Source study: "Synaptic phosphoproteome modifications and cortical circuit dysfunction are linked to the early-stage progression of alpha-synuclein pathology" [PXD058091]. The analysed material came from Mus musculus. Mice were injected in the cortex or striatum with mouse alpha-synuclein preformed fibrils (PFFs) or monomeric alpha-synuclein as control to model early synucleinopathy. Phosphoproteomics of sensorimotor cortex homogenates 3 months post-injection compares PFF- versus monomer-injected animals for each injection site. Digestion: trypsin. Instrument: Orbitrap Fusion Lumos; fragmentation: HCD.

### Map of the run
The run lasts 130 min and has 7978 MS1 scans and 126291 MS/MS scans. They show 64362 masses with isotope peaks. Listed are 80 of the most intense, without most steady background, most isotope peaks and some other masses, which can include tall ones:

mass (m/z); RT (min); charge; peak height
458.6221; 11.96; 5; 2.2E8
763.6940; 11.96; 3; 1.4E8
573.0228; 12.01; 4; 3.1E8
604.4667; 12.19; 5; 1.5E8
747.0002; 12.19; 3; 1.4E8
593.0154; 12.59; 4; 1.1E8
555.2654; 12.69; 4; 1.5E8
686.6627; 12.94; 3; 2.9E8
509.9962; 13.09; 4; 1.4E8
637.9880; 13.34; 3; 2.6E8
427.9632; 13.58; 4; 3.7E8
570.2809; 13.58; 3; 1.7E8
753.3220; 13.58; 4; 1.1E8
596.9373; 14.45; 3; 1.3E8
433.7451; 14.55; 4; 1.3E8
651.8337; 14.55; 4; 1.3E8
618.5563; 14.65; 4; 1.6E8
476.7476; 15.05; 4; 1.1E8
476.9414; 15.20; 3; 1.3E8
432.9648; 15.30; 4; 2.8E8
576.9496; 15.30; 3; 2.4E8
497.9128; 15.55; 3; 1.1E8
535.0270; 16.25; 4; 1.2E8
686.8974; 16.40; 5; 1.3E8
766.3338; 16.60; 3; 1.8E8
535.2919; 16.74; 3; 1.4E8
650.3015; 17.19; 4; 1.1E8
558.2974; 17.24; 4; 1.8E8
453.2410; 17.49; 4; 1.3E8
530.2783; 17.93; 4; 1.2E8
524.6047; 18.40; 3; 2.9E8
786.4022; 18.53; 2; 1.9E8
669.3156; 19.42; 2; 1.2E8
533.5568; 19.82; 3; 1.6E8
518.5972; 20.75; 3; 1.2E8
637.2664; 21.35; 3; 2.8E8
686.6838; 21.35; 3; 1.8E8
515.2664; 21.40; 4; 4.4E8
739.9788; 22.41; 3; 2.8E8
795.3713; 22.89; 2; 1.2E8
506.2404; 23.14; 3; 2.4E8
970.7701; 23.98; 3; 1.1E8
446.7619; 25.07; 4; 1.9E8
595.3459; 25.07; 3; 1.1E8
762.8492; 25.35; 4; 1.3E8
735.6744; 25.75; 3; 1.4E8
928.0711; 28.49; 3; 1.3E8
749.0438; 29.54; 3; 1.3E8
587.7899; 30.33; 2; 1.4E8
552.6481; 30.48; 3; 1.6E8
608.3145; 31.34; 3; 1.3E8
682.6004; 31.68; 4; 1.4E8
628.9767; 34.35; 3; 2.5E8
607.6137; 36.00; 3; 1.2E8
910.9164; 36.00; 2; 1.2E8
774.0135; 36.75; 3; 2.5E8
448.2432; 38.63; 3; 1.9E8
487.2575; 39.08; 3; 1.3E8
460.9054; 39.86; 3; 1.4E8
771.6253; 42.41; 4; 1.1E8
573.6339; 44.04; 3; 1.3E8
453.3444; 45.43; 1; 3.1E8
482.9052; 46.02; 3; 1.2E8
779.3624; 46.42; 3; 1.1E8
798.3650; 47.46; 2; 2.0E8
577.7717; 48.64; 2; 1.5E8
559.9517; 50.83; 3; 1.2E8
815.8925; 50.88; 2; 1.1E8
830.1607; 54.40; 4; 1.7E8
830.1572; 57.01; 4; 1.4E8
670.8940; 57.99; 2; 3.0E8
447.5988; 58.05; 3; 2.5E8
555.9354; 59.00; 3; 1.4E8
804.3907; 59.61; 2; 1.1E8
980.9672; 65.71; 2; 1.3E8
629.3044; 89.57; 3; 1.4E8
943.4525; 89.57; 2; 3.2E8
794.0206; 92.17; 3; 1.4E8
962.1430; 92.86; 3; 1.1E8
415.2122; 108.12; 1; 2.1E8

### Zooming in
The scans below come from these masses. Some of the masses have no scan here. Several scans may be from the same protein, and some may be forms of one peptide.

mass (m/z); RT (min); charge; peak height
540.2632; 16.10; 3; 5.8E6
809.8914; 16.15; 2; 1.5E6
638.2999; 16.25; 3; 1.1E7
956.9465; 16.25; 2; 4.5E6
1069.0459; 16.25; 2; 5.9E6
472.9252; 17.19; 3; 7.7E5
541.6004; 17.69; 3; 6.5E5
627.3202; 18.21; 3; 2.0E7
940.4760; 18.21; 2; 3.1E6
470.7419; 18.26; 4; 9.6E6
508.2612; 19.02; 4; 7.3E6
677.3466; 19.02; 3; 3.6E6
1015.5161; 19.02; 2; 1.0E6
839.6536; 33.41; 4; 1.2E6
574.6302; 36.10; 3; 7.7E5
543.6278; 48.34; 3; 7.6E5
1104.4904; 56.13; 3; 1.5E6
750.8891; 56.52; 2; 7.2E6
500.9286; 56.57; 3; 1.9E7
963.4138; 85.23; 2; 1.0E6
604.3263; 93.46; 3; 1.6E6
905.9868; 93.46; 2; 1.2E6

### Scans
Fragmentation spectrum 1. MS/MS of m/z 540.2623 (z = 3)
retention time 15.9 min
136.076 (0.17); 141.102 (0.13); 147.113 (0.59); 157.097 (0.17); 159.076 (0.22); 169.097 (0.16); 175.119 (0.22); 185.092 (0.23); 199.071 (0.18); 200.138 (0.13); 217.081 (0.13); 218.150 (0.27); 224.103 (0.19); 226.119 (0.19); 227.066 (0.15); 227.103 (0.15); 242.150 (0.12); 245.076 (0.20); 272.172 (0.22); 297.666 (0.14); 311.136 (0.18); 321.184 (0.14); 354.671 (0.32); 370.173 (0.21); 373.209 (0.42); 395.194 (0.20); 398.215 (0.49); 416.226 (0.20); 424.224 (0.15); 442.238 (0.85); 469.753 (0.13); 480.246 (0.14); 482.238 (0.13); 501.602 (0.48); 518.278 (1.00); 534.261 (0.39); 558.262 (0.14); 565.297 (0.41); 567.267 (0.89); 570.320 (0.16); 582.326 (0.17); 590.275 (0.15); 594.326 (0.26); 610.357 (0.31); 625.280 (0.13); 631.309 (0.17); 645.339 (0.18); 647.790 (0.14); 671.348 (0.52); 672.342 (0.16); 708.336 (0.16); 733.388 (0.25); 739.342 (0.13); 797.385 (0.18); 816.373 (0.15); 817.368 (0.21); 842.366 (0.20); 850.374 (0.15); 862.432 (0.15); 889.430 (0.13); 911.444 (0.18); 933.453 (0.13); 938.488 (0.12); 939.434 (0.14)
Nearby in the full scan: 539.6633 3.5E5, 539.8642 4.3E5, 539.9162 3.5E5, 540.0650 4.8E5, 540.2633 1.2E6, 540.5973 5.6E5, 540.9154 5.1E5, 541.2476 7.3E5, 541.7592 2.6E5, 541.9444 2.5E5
Peaks accounted for: 147.113 y1; 373.209 y3; 739.342 y6; 370.173 y6++; 939.434 y8; 567.267 y10++; 631.309 y11++; 245.076 b2; 442.238 y4-H3PO4; 570.320 y5-H3PO4; 321.184 y6-H3PO4++; 850.374 y7-H2O; 938.488 y9-H3PO4; 469.753 y9-H3PO4++; 518.278 y10-H3PO4++; 558.262 y10-H2O++; 582.326 y11-H3PO4++; 227.066 b2-H2O; 565.297 b5-H2O; 733.388 b7-H2O; 862.432 b8-H2O; 933.453 b9-H2O; 217.081 a2; 534.261 precursor-H2O+++; 141.102 internal PA-CO; 169.097 internal PA; 200.138 internal AK; 227.103 internal PE; 395.194 internal PPAE; 594.326 internal PPAEAK
Leading candidate: EDIKPPAEAKS(+79.97)PEK
Assignment confidence: 0.99
Other possibilities: -

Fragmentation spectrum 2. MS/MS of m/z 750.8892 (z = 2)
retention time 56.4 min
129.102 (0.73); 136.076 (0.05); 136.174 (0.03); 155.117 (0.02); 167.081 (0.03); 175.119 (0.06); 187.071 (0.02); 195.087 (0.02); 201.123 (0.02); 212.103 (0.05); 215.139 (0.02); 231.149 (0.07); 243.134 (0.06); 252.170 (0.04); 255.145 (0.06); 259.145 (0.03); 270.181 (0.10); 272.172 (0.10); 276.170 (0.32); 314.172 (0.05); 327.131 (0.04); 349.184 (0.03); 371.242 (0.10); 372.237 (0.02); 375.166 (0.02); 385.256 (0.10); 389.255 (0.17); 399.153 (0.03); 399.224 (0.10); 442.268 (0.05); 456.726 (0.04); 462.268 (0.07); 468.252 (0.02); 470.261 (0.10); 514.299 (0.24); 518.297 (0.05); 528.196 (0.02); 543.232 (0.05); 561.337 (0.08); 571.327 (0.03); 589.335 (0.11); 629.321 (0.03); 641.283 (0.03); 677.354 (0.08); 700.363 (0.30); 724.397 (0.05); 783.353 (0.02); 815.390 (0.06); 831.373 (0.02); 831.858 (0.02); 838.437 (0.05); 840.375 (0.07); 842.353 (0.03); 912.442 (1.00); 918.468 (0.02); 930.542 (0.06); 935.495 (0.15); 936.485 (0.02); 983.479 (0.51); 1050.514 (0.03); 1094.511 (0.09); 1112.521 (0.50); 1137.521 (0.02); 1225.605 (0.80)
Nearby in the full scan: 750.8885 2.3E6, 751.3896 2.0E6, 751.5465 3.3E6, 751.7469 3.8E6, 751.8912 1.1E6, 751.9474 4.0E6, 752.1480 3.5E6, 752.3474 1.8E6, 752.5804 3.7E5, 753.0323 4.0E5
Peaks accounted for: 175.119 y1; 272.172 y2; 385.256 y3; 514.299 y4; 629.321 y5; 700.363 y6; 815.390 y7; 912.442 y8; 456.726 y8++; 983.479 y9; 1112.521 y10; 1225.605 y11; 677.354 y12++; 276.170 b2; 389.255 b3; 518.297 b4; 589.335 b5; 255.145 y2-NH3; 1094.511 y10-H2O; 259.145 b2-NH3; 371.242 b3-H2O; 571.327 b5-H2O; 187.071 internal DA; 215.139 internal LE-CO; 243.134 internal LE; 314.172 internal LEA; 399.153 internal PDAD; 442.268 internal KLEA; 528.196 internal PDADE
Leading candidate: FKLEAPDADELPR
Assignment confidence: 0.99
Other possibilities: -
Looks chimeric with: HGGYQPSDEHKTDLNPDNLQGGDDLDPNYVLSSR (5+), giving 195.087 b2; 349.184 y3; 462.268 y4; 543.232 b5; 561.337 y5; 724.397 y6; 838.437 y7; 935.495 y8

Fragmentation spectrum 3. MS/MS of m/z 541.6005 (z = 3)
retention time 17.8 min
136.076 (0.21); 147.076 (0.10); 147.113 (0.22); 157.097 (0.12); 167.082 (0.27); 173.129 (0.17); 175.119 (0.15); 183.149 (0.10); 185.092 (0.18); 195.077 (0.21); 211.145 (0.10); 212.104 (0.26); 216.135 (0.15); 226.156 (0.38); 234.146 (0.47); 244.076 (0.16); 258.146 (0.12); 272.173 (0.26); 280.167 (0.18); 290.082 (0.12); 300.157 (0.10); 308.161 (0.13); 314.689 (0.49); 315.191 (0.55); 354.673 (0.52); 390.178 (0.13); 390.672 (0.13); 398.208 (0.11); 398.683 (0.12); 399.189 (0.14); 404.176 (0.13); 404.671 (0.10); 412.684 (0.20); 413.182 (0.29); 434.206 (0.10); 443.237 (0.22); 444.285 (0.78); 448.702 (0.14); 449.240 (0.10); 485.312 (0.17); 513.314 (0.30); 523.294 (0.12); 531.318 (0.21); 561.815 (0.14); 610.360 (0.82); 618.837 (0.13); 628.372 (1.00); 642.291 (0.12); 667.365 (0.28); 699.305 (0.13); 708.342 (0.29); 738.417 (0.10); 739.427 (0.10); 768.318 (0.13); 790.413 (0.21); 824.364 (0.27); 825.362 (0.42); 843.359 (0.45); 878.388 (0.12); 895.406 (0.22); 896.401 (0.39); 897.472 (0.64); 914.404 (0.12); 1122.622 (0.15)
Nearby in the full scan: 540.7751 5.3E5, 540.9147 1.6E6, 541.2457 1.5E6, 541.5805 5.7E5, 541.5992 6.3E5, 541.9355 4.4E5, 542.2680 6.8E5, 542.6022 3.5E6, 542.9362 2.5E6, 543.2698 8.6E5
Peaks accounted for: 147.113 y1; 485.312 y4; 897.472 y8; 449.240 y8++; 1122.622 y10; 561.815 y10++; 618.837 y11++; 667.365 y12++; 290.082 b2; 258.146 y2-NH3
Leading candidate: EC(+57.02)PNPKPDEAPLQK
Assignment confidence: 0.90
Other possibilities: -

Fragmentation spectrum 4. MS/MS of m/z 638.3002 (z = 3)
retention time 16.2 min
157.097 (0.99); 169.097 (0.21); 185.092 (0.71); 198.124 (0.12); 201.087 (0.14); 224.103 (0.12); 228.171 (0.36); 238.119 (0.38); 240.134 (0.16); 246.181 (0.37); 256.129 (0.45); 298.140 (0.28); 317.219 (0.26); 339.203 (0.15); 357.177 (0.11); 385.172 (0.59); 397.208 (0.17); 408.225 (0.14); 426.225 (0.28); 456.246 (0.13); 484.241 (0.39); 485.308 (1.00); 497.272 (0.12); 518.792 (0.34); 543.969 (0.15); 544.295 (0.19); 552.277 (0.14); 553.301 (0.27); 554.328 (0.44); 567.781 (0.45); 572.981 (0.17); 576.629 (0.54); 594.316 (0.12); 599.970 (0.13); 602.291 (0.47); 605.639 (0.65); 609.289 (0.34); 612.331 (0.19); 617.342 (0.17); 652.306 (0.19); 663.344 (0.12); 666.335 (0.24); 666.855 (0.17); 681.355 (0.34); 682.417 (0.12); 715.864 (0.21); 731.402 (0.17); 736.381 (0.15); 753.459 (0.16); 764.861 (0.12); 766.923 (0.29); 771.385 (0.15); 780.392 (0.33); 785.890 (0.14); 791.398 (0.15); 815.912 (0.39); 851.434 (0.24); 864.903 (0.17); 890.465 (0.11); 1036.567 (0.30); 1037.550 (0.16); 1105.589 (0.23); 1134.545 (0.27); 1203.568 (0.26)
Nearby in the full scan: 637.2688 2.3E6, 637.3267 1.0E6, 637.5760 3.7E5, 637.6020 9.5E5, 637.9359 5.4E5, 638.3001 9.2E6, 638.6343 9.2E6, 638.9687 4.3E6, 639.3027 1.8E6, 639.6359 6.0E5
Peaks accounted for: 246.181 y2; 317.219 y3; 485.308 y5; 652.306 y6; 851.434 y8; 426.225 y8++; 567.781 y11++; 764.861 y14++; 864.903 y16++; 609.289 y17+++; 185.092 b2; 256.129 b3; 385.172 b4; 484.241 b5; 612.331 b6; 228.171 y2-H2O; 554.328 y6-H3PO4; 753.459 y8-H3PO4; 518.792 y11-H3PO4++; 1203.568 y12-H3PO4; 602.291 y12-H3PO4++; 666.335 y13-H3PO4++; 815.912 y16-H3PO4++; 238.119 b3-H2O; 681.355 b7-H3PO4; 157.097 a2; 357.177 a4; 456.246 a5; 605.639 precursor-H3PO4+++; 169.097 internal PA; 201.087 internal AE; 240.134 internal PAA; 298.140 internal PAE; 339.203 internal PAAV; 397.208 internal PAEV
Leading candidate: SPAEVKS(+79.97)PGEAKS(+79.97)PAAVK
Assignment confidence: 0.99
Other possibilities: -

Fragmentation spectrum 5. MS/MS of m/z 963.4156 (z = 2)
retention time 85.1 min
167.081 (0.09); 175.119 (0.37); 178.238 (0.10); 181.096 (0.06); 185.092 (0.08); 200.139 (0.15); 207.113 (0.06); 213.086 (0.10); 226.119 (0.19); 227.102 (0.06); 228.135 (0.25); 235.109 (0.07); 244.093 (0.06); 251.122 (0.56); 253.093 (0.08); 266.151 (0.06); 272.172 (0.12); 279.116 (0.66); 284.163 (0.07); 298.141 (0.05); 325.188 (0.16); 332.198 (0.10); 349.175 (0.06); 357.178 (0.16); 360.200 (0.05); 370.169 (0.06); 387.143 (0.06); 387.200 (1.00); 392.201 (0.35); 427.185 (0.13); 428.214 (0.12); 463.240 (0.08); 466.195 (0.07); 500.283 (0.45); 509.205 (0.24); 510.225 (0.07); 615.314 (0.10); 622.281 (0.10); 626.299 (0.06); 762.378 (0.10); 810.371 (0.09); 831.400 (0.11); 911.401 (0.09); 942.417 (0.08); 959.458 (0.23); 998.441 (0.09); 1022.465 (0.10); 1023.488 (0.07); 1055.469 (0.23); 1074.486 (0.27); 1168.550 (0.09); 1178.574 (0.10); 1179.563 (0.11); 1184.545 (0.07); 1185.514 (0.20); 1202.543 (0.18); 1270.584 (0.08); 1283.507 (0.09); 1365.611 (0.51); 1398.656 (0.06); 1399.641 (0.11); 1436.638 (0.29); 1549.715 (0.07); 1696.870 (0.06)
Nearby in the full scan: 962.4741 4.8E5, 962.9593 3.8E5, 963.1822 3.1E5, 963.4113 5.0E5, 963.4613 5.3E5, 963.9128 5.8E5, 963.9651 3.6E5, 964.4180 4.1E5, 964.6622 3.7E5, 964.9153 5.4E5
Peaks accounted for: 175.119 y1; 387.200 y3; 500.283 y4; 615.314 y5; 762.378 y6; 279.116 b2; 392.201 b3; 463.240 b4; 626.299 b5; 370.169 y3-NH3; 831.400 y7-H3PO4; 959.458 y8-H3PO4; 1074.486 y9-H3PO4; 1202.543 y10-H3PO4; 1283.507 y10-NH3; 1365.611 y11-H3PO4; 1436.638 y12-H3PO4; 1549.715 y13-H3PO4; 251.122 a2; 185.092 internal PD-CO; 207.113 internal AY-CO; 213.086 internal PD; 235.109 internal AY; 244.093 internal QD; 332.198 internal FLA
Leading candidate: MFLAYQDQS(+79.97)FDIPDR
Assignment confidence: 0.99
Other possibilities: -
Looks chimeric with: NLEAVETLGSTSTIC(+57.02)SDK (2+), giving 228.135 b2; 349.175 y3; 357.178 b3; 428.214 b4; 509.205 y4; 810.371 y7; 998.441 y9; 1055.469 y10; 1168.550 y11

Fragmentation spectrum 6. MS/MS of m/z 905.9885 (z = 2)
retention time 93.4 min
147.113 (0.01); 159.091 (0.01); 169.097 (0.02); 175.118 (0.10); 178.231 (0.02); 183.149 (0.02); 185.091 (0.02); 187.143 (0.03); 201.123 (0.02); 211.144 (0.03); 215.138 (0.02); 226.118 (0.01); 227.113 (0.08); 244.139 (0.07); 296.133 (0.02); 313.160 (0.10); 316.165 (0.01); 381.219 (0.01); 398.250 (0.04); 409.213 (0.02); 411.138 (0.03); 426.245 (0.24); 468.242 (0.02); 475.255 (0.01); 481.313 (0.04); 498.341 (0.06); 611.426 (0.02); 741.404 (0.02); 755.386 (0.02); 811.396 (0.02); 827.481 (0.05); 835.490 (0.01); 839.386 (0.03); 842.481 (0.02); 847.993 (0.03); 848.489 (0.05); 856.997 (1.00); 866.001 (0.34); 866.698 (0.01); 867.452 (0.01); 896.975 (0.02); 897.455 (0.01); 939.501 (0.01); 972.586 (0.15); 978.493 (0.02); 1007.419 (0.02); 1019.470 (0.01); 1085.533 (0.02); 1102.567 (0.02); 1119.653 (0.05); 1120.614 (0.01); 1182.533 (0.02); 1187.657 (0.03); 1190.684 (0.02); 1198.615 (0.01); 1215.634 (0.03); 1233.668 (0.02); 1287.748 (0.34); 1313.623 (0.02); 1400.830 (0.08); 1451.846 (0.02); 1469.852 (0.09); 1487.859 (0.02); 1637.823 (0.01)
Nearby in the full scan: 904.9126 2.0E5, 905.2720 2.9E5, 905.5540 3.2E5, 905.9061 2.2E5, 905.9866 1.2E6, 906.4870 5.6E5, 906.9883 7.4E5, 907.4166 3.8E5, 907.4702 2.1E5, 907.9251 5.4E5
Peaks accounted for: 175.118 y1; 498.341 y4; 611.426 y5; 972.586 y8; 1119.653 y9; 1190.684 y10; 1287.748 y11; 1400.830 y12; 244.139 b2; 411.138 b3; 839.386 b7; 1313.623 b11; 481.313 y4-NH3; 1469.852 y13-H3PO4; 227.113 b2-NH3; 313.160 b3-H3PO4; 426.245 b4-H3PO4; 741.404 b7-H3PO4; 939.501 b9-H3PO4; 1019.470 b9-H2O; 1102.567 b10-H3PO4; 1182.533 b10-H2O; 1215.634 b11-H3PO4; 856.997 precursor-H3PO4++; 896.975 precursor-H2O++; 897.455 precursor-NH3++; 169.097 internal PA; 183.149 internal LP-CO; 211.144 internal LP; 316.165 internal PAF; 475.255 internal PTYL
Leading candidate: SRS(+79.97)LPAFPTYLPLIR
Assignment confidence: 0.95
Other possibilities: -

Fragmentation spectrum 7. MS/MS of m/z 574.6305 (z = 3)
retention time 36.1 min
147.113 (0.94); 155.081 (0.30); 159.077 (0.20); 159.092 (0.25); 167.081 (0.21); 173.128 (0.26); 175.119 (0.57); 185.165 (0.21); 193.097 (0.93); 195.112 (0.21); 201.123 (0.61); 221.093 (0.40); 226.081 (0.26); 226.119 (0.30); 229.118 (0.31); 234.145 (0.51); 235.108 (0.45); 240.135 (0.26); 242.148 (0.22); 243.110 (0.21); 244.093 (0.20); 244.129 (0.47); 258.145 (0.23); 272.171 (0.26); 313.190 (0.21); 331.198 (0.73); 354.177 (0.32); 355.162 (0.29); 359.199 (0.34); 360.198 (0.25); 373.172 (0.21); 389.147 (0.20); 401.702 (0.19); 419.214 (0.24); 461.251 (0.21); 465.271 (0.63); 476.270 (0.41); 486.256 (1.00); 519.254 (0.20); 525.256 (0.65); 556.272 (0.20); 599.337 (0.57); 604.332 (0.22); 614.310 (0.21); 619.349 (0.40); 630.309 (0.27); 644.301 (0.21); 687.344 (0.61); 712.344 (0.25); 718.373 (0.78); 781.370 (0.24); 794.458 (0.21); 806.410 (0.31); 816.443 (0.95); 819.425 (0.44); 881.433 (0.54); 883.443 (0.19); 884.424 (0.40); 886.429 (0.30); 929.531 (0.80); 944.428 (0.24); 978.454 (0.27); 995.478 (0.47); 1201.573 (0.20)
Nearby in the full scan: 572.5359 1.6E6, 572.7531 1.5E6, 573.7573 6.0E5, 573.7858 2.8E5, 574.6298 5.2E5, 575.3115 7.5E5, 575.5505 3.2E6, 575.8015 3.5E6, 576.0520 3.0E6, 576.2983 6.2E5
Peaks accounted for: 147.113 y1; 476.270 y4; 604.332 y5; 718.373 y6; 881.433 y7; 995.478 y8; 244.129 b2; 373.172 b3; 486.256 b4; 599.337 b5; 258.145 y2-H2O; 978.454 y8-NH3; 226.119 b2-H2O; 355.162 b3-H2O; 519.254 internal LQNY
Leading candidate: DKEILQNYNQSLEK
Assignment confidence: 0.99
Other possibilities: -
Looks chimeric with: GYLDKLEPSK (2+), giving 221.093 b2; 234.145 y2; 331.198 y3; 816.443 y7; 819.425 b7; 929.531 y8

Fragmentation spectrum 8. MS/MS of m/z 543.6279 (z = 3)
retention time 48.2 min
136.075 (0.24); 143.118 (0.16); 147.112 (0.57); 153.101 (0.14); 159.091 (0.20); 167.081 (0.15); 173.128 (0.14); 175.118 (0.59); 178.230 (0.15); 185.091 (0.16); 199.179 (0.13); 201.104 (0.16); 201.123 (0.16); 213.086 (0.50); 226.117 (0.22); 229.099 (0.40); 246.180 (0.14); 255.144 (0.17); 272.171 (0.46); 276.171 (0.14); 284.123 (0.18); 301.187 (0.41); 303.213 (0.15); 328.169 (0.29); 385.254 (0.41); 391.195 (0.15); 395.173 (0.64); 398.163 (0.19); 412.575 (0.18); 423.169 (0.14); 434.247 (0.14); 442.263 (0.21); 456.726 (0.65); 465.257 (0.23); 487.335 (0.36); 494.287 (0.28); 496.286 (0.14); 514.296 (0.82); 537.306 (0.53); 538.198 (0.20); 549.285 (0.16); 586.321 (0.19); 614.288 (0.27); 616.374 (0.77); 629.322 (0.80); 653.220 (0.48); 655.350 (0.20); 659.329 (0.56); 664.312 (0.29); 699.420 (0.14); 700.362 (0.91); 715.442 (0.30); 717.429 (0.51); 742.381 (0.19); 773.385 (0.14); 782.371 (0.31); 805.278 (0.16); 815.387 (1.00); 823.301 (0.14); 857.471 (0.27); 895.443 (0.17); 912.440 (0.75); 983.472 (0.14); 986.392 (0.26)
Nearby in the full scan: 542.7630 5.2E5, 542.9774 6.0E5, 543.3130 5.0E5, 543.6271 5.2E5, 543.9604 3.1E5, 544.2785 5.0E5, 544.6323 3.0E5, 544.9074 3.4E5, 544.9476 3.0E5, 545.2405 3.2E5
Compared with scan 2, the neutral mass is about 128.10 Da heavier. The peaks in common include that scan's y3, y4, y5, y6, y7, y8, y8++ and y9. Shifted by that mass: that scan's b5 to 717.429 (b6 here).
Peaks accounted for: 175.118 y1; 272.171 y2; 385.254 y3; 514.296 y4; 629.322 y5; 700.362 y6; 815.387 y7; 912.440 y8; 456.726 y8++; 983.472 y9; 276.171 b2; 717.429 b6; 465.257 b8++; 255.144 y2-NH3; 496.286 y4-H2O; 742.381 y13-NH3++; 699.420 b6-H2O; 549.285 b10-H2O++; 614.288 b11-NH3++; 185.091 internal PD-CO; 213.086 internal PD; 284.123 internal APD; 442.263 internal KLEA
Leading candidate: KFKLEAPDADELPR
Assignment confidence: 0.99
Other possibilities: -

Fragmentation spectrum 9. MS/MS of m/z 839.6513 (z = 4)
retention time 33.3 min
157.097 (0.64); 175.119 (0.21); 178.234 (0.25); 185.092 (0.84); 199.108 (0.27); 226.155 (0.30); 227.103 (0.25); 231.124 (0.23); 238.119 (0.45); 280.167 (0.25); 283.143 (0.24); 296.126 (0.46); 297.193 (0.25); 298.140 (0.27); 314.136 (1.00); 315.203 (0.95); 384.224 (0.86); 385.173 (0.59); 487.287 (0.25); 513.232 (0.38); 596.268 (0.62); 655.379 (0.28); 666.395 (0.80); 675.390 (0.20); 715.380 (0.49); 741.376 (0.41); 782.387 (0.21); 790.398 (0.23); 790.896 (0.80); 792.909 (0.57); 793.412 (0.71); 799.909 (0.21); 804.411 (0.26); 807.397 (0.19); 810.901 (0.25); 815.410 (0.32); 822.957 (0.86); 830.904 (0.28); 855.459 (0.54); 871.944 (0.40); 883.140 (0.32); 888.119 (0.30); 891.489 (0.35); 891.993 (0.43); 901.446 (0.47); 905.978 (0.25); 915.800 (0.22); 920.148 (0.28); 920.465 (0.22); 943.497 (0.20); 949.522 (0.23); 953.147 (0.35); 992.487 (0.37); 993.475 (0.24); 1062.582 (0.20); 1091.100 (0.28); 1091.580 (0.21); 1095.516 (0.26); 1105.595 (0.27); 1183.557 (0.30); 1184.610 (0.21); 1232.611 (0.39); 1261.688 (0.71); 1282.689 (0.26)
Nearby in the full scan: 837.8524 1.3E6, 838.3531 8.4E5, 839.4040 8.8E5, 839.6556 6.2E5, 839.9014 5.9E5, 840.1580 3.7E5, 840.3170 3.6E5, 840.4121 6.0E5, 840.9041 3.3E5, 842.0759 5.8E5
Peaks accounted for: 315.203 y3; 715.380 y12++; 871.944 y15++; 185.092 b2; 314.136 b3; 385.173 b4; 513.232 b5; 297.193 y3-H2O; 384.224 y4-H3PO4; 1062.582 y10-H3PO4; 666.395 y12-H3PO4++; 822.957 y15-H3PO4++; 891.489 y16-H3PO4++; 296.126 b3-H2O; 596.268 b6-H3PO4; 157.097 a2; 298.140 internal PEA; 891.993 y16-H3PO4++ isotope
Leading candidate: SPEAQT(+79.97)PVQEEAKHPTDIRPPEQVKS(+79.97)PAK picked at isotope +1
Assignment confidence: 0.90
Other possibilities: -

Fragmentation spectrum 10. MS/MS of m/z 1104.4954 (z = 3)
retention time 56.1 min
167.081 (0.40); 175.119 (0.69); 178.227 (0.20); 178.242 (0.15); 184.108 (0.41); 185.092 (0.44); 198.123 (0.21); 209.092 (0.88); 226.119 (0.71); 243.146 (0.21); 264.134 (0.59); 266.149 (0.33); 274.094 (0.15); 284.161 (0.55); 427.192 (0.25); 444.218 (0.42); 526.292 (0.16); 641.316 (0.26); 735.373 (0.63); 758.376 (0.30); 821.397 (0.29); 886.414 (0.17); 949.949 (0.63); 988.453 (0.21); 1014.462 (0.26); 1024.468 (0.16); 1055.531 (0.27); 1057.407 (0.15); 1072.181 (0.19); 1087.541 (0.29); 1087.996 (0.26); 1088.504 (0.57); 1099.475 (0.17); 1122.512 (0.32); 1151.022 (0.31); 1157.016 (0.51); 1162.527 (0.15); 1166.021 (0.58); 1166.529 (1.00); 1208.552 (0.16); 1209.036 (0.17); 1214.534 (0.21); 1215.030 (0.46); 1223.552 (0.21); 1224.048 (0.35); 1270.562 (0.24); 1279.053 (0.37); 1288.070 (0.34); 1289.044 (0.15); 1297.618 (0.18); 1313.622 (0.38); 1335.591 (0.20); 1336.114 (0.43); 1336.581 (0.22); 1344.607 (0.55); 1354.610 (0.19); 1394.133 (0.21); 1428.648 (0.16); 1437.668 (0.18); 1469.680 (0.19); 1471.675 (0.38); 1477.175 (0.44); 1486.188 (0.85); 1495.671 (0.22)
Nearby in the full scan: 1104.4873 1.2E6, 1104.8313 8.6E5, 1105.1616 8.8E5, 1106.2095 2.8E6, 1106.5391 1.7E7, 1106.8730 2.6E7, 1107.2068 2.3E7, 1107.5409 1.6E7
Peaks accounted for: 175.119 y1; 444.218 y4; 758.376 y7; 988.453 y9; 1087.541 y10; 1313.622 y12; 735.373 y13++; 821.397 y15++; 949.949 y18++; 1014.462 y19++; 1087.996 y20++; 1215.030 y22++; 243.146 b2; 526.292 b5; 1162.527 b21++; 427.192 y4-NH3; 1122.512 y21-H3PO4++; 1166.021 y22-H3PO4++; 1223.552 y23-H3PO4++; 1288.070 y24-H3PO4++; 1344.607 y25-H3PO4++; 1394.133 y26-H3PO4++; 1437.668 y27-H3PO4++; 1486.188 y28-H3PO4++; 226.119 b2-NH3; 167.081 internal PS-H2O; 185.092 internal PS; 266.149 internal PSV-H2O; 284.161 internal PSV; 641.316 internal PSVLED; 1088.504 y20++ isotope; 1166.529 y22-H3PO4++ isotope; 1224.048 y23-H3PO4++ isotope
Leading candidate: NKPSVLEDSS(+79.97)FEGAEGDRPEVTESINPGDR
Assignment confidence: 0.95
Other possibilities: NKPSVLEDS(+79.97)SFEGAEGDRPEVTESINPGDR (confidence 0.05)

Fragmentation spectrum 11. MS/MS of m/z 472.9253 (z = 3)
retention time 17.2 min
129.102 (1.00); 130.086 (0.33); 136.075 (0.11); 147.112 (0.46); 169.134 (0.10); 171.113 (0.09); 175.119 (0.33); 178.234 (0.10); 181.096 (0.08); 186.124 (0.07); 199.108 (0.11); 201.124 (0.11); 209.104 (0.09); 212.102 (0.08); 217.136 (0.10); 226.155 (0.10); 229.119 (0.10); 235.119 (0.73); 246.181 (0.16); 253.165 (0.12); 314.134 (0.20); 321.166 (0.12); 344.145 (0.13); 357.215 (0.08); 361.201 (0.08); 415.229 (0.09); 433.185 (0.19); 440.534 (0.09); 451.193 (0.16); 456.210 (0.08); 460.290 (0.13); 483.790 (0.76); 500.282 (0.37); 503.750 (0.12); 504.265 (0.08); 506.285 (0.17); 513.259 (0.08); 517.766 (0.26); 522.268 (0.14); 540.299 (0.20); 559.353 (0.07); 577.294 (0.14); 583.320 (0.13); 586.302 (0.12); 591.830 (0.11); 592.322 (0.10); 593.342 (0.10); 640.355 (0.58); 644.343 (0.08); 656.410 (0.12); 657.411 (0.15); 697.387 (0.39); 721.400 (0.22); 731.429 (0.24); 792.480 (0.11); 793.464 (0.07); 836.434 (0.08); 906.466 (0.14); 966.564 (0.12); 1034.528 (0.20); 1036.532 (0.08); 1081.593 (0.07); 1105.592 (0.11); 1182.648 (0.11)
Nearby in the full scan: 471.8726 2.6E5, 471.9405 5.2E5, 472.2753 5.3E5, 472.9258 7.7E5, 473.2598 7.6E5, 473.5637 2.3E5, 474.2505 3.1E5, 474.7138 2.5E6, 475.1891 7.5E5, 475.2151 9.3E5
Peaks accounted for: 147.112 y1; 246.181 y2; 697.387 y6; 966.564 y8; 483.790 y8++; 1081.593 y9; 1182.648 y10; 591.830 y10++; 640.355 y11++; 235.119 b2; 451.193 b4; 522.268 b9++; 586.302 b10++; 129.102 y1-H2O; 130.086 y1-NH3; 357.215 y3-NH3; 433.185 b4-H2O; 513.259 b9-H2O++; 577.294 b10-H2O++; 171.113 internal PT-CO; 181.096 internal PT-H2O; 199.108 internal PT; 201.124 internal DI-CO; 229.119 internal DI; 314.134 internal PTD; 583.320 internal PTDIR
Leading candidate: HPTDIRPPEQVK
Assignment confidence: 0.99
Other possibilities: -

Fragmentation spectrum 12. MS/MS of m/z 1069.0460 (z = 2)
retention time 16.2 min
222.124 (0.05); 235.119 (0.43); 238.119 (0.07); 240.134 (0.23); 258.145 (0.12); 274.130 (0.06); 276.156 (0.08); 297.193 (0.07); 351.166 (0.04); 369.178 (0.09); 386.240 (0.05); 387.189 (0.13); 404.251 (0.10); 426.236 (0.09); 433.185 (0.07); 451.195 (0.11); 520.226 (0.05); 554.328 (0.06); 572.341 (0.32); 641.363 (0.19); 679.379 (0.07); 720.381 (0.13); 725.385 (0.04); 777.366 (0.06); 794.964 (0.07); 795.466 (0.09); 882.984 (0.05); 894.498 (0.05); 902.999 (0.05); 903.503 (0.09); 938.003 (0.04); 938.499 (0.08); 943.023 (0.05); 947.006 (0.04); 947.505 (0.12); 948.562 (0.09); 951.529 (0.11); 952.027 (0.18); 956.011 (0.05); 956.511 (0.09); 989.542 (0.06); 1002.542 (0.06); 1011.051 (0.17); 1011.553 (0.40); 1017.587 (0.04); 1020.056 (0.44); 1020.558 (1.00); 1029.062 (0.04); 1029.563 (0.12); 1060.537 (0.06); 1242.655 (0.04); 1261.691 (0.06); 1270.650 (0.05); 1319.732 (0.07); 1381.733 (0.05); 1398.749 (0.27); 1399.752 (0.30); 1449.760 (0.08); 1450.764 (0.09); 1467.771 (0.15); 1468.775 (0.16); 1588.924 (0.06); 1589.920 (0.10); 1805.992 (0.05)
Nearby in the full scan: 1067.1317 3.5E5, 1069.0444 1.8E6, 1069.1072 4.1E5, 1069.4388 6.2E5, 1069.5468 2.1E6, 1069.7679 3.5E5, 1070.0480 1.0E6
Peaks accounted for: 276.156 y2; 404.251 y3; 572.341 y5; 235.119 b2; 451.195 b4; 720.381 b6; 1270.650 b11; 1398.749 b12; 258.145 y2-H2O; 386.240 y3-H2O; 554.328 y5-H2O; 641.363 y6-H3PO4; 1319.732 y12-H3PO4; 1588.924 y14-H3PO4; 794.964 y14-H3PO4++; 902.999 y16-H3PO4++; 951.529 y17-H3PO4++; 433.185 b4-H2O; 1381.733 b12-NH3; 1467.771 b13-H3PO4; 947.006 b17-H3PO4++; 1242.655 a11; 1020.056 precursor-H3PO4++; 1060.537 precursor-NH3++; 297.193 internal PAK; 426.236 internal PAKE; 679.379 internal PPEQVK; 795.466 y14-H3PO4++ isotope; 903.503 y16-H3PO4++ isotope; 952.027 y17-H3PO4++ isotope; 1020.558 precursor-H3PO4++ isotope; 1399.752 b12 isotope; 1468.775 b13-H3PO4 isotope; 1589.920 y14-H3PO4 isotope
Leading candidate: HPTDIRPPEQVKS(+79.97)PAKEK
Assignment confidence: 0.99
Other possibilities: -

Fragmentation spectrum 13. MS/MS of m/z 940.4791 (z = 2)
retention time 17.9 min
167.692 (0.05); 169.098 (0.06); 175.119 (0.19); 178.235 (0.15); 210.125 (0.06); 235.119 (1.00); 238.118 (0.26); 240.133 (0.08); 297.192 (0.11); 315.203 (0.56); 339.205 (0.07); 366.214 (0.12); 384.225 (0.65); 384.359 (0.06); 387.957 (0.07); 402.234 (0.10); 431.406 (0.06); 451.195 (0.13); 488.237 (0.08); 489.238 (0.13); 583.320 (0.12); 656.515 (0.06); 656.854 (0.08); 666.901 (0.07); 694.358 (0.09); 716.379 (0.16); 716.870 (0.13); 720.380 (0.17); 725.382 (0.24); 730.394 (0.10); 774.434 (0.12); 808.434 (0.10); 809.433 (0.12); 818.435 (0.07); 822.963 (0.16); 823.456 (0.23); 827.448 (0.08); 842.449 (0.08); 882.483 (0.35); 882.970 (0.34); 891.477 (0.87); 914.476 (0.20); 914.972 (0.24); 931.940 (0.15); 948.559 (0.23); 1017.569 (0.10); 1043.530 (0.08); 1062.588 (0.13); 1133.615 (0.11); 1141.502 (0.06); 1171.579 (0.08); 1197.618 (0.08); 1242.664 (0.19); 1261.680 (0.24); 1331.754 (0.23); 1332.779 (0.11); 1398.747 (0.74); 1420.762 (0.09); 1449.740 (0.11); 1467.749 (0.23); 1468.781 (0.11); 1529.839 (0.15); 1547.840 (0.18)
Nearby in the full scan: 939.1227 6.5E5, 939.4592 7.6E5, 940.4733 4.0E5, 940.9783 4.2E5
Against scan 12, this peptide measures about 257.13 Da lighter. Recurring here: scan 12's b2, b4, b6 and b12. Shifted by that mass: scan 12's y5 to 315.203 (y3 here).
Peaks accounted for: 315.203 y3; 235.119 b2; 451.195 b4; 720.380 b6; 914.476 b8; 1043.530 b9; 1171.579 b10; 1398.747 b12; 297.192 y3-H2O; 384.225 y4-H3PO4; 1062.588 y10-H3PO4; 1331.754 y12-H3PO4; 1547.840 y14-H3PO4; 774.434 y14-H3PO4++; 822.963 y15-H3PO4++; 1467.749 b13-H3PO4; 818.435 b15-H3PO4++; 891.477 precursor-H3PO4++; 169.098 internal PA; 583.320 internal PTDIR
Leading candidate: HPTDIRPPEQVKS(+79.97)PAK
Assignment confidence: 0.99
Other possibilities: -

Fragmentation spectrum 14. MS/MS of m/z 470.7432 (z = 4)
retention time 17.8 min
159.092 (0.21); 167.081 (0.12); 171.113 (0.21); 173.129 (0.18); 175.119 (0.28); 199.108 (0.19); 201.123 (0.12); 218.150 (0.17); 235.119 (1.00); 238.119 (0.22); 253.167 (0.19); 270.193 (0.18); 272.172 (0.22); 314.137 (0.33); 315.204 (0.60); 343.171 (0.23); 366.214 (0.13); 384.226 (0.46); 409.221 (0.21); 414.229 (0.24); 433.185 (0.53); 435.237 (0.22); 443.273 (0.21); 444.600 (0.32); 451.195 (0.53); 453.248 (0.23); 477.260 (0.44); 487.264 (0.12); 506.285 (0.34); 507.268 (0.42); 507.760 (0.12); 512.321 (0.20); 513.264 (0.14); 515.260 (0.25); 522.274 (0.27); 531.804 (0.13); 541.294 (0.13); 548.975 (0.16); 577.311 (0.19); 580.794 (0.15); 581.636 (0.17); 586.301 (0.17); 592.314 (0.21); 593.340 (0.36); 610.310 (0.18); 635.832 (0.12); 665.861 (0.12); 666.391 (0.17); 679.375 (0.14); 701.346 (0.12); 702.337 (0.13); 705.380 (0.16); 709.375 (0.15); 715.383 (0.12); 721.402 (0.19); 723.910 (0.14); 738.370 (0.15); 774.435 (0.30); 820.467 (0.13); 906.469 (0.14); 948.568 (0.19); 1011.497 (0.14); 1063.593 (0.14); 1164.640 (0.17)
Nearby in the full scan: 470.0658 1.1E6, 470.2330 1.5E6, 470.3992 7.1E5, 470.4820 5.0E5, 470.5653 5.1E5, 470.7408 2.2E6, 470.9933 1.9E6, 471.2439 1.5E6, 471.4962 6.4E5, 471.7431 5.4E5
The same neutral mass as scan 13, at another charge and at about the same time. The peaks in common include that scan's b2, b4 and y3.
Peaks accounted for: 218.150 y2; 315.204 y3; 709.375 y6; 580.794 y10++; 715.383 y12++; 477.260 y12+++; 581.636 y15+++; 235.119 b2; 451.195 b4; 409.221 b7++; 522.274 b9++; 586.301 b10++; 635.832 b11++; 201.123 y2-NH3; 384.226 y4-H3PO4; 512.321 y5-H3PO4; 531.804 y10-H3PO4++; 666.391 y12-H3PO4++; 723.910 y13-H3PO4++; 774.435 y14-H3PO4++; 433.185 b4-H2O; 513.264 b9-H2O++; 171.113 internal PT-CO; 199.108 internal PT; 270.193 internal IR; 314.137 internal PTD
Leading candidate: HPTDIRPPEQVKS(+79.97)PAK
Assignment confidence: 0.99
Other possibilities: -

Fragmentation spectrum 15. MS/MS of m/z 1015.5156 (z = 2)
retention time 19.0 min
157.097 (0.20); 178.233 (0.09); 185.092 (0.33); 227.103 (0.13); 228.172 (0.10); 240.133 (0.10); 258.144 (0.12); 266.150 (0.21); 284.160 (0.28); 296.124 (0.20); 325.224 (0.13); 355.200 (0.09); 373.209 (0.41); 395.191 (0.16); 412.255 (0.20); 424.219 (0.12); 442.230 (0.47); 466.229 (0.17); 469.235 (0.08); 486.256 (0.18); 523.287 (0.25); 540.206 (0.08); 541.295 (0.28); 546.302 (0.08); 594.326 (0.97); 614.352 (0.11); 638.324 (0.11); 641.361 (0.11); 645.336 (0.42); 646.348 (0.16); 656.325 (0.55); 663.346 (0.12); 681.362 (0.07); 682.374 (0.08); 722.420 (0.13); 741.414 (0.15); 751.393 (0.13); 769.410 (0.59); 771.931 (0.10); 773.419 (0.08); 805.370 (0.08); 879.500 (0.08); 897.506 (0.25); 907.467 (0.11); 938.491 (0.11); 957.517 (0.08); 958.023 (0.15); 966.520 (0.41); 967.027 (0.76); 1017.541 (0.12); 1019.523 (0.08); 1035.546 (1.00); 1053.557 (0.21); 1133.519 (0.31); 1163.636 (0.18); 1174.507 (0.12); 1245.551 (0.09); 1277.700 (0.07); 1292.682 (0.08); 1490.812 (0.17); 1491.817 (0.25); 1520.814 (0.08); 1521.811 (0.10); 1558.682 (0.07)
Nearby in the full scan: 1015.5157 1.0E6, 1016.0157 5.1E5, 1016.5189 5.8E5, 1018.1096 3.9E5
Peaks accounted for: 373.209 y3; 540.206 y4; 1133.519 y10; 185.092 b2; 284.160 b3; 412.255 b4; 541.295 b5; 656.325 b6; 769.410 b7; 897.506 b8; 546.302 b10++; 646.348 b12++; 1490.812 b14; 258.144 y2-H2O; 355.200 y3-H2O; 442.230 y4-H3PO4; 641.361 y6-H3PO4; 938.491 y9-H3PO4; 1035.546 y10-H3PO4; 1163.636 y11-H3PO4; 1520.814 y14-H3PO4; 266.150 b3-H2O; 523.287 b5-H2O; 638.324 b6-H2O; 751.393 b7-H2O; 879.500 b8-H2O; 157.097 a2; 741.414 a7; 966.520 precursor-H3PO4++; 227.103 internal PE; 228.172 internal VK; 325.224 internal PVK; 395.191 internal PPAE; 466.229 internal PPAEA; 486.256 internal KEDI; 594.326 internal PPAEAK; 682.374 internal PVKEDI; 967.027 precursor-H3PO4++ isotope; 1491.817 b14 isotope; 1521.811 y14-H3PO4 isotope
Leading candidate: SPVKEDIKPPAEAKS(+79.97)PEK
Assignment confidence: 0.99
Other possibilities: -

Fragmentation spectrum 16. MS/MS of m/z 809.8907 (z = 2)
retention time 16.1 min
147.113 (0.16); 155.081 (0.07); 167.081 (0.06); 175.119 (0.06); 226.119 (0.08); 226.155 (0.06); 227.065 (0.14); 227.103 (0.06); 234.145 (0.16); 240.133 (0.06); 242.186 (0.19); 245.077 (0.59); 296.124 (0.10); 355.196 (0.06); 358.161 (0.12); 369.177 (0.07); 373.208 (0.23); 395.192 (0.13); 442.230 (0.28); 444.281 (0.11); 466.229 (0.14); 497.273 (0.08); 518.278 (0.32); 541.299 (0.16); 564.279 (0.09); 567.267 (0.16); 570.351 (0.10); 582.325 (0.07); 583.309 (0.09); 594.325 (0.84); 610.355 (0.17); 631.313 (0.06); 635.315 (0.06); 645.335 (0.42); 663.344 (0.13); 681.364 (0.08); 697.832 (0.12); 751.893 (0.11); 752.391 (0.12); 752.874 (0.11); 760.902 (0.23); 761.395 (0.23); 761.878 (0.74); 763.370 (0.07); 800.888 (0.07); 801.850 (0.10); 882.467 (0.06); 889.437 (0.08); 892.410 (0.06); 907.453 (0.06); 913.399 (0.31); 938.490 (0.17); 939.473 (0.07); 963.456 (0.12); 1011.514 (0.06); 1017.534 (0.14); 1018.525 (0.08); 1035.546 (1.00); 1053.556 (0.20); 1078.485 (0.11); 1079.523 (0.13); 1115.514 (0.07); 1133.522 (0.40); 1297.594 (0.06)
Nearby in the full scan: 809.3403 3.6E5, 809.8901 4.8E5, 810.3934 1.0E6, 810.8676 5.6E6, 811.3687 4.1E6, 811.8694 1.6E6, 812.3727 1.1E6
Same neutral mass as scan 1, at another charge and at about the same time. The peaks in common include scan 1's b2, y1, y3, y10++ and y11++.
Peaks accounted for: 147.113 y1; 373.208 y3; 1133.522 y10; 567.267 y10++; 631.313 y11++; 245.077 b2; 358.161 b3; 583.309 b5; 355.196 y3-H2O; 442.230 y4-H3PO4; 938.490 y9-H3PO4; 1035.546 y10-H3PO4; 1115.514 y10-H2O; 518.278 y10-H3PO4++; 582.325 y11-H3PO4++; 227.065 b2-H2O; 760.902 precursor-H3PO4++; 800.888 precursor-H2O++; 226.155 internal KP; 227.103 internal PE; 242.186 internal IK; 369.177 internal PAEA; 395.192 internal PPAE; 466.229 internal PPAEA; 497.273 internal PAEAK; 594.325 internal PPAEAK
Leading candidate: EDIKPPAEAKS(+79.97)PEK
Assignment confidence: 0.99
Other possibilities: -

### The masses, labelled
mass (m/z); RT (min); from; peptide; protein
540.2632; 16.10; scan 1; EDIKPPAEAKS(+79.97)PEK; Nefh
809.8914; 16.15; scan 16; EDIKPPAEAKS(+79.97)PEK; Nefh
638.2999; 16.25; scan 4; SPAEVKS(+79.97)PGEAKS(+79.97)PAAVK; Nefh
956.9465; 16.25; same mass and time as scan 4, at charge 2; SPAEVKS(+79.97)PGEAKS(+79.97)PAAVK; Nefh
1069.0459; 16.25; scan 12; HPTDIRPPEQVKS(+79.97)PAKEK; Nefh
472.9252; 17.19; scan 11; HPTDIRPPEQVK; Nefh
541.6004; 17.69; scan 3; EC(+57.02)PNPKPDEAPLQK; Sema7a
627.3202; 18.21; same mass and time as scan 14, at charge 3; HPTDIRPPEQVKS(+79.97)PAK; Nefh
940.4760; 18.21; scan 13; HPTDIRPPEQVKS(+79.97)PAK; Nefh
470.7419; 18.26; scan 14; HPTDIRPPEQVKS(+79.97)PAK; Nefh
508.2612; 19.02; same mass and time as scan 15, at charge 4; SPVKEDIKPPAEAKS(+79.97)PEK; Nefh
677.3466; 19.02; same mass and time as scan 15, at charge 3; SPVKEDIKPPAEAKS(+79.97)PEK; Nefh
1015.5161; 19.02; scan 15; SPVKEDIKPPAEAKS(+79.97)PEK; Nefh
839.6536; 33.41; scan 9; SPEAQT(+79.97)PVQEEAKHPTDIRPPEQVKS(+79.97)PAK picked at isotope +1; Nefh
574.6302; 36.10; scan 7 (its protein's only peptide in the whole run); DKEILQNYNQSLEK; Skic3 (rests on one peptide)
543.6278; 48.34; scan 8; KFKLEAPDADELPR; Aco2
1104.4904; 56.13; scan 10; NKPSVLEDSS(+79.97)FEGAEGDRPEVTESINPGDR (site uncertain); Lyst
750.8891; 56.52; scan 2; FKLEAPDADELPR; Aco2
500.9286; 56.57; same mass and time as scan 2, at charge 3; FKLEAPDADELPR; Aco2
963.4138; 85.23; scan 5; MFLAYQDQS(+79.97)FDIPDR; Lyst
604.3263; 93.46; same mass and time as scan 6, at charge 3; SRS(+79.97)LPAFPTYLPLIR; Lyst
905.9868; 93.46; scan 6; SRS(+79.97)LPAFPTYLPLIR; Lyst

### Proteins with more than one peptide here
- Scans 1, 4, 9, 11, 12, 13, 14, 15 and 16: 7 peptides of Neurofilament heavy polypeptide (Nefh, P19246). These scans cover residues 709-726, 795-812 and 834-864 of its 1090 residues.
- Scans 2 and 8: 2 peptides of Aconitate hydratase, mitochondrial (Aco2, Q99KI0). These scans cover residues 521-534 of its 780 residues.
- Scans 5, 6 and 10: 3 peptides of Lysosomal-trafficking regulator (Lyst, P97412). These scans cover residues 1495-1524, 2097-2111 and 3243-3257 of its 3788 residues.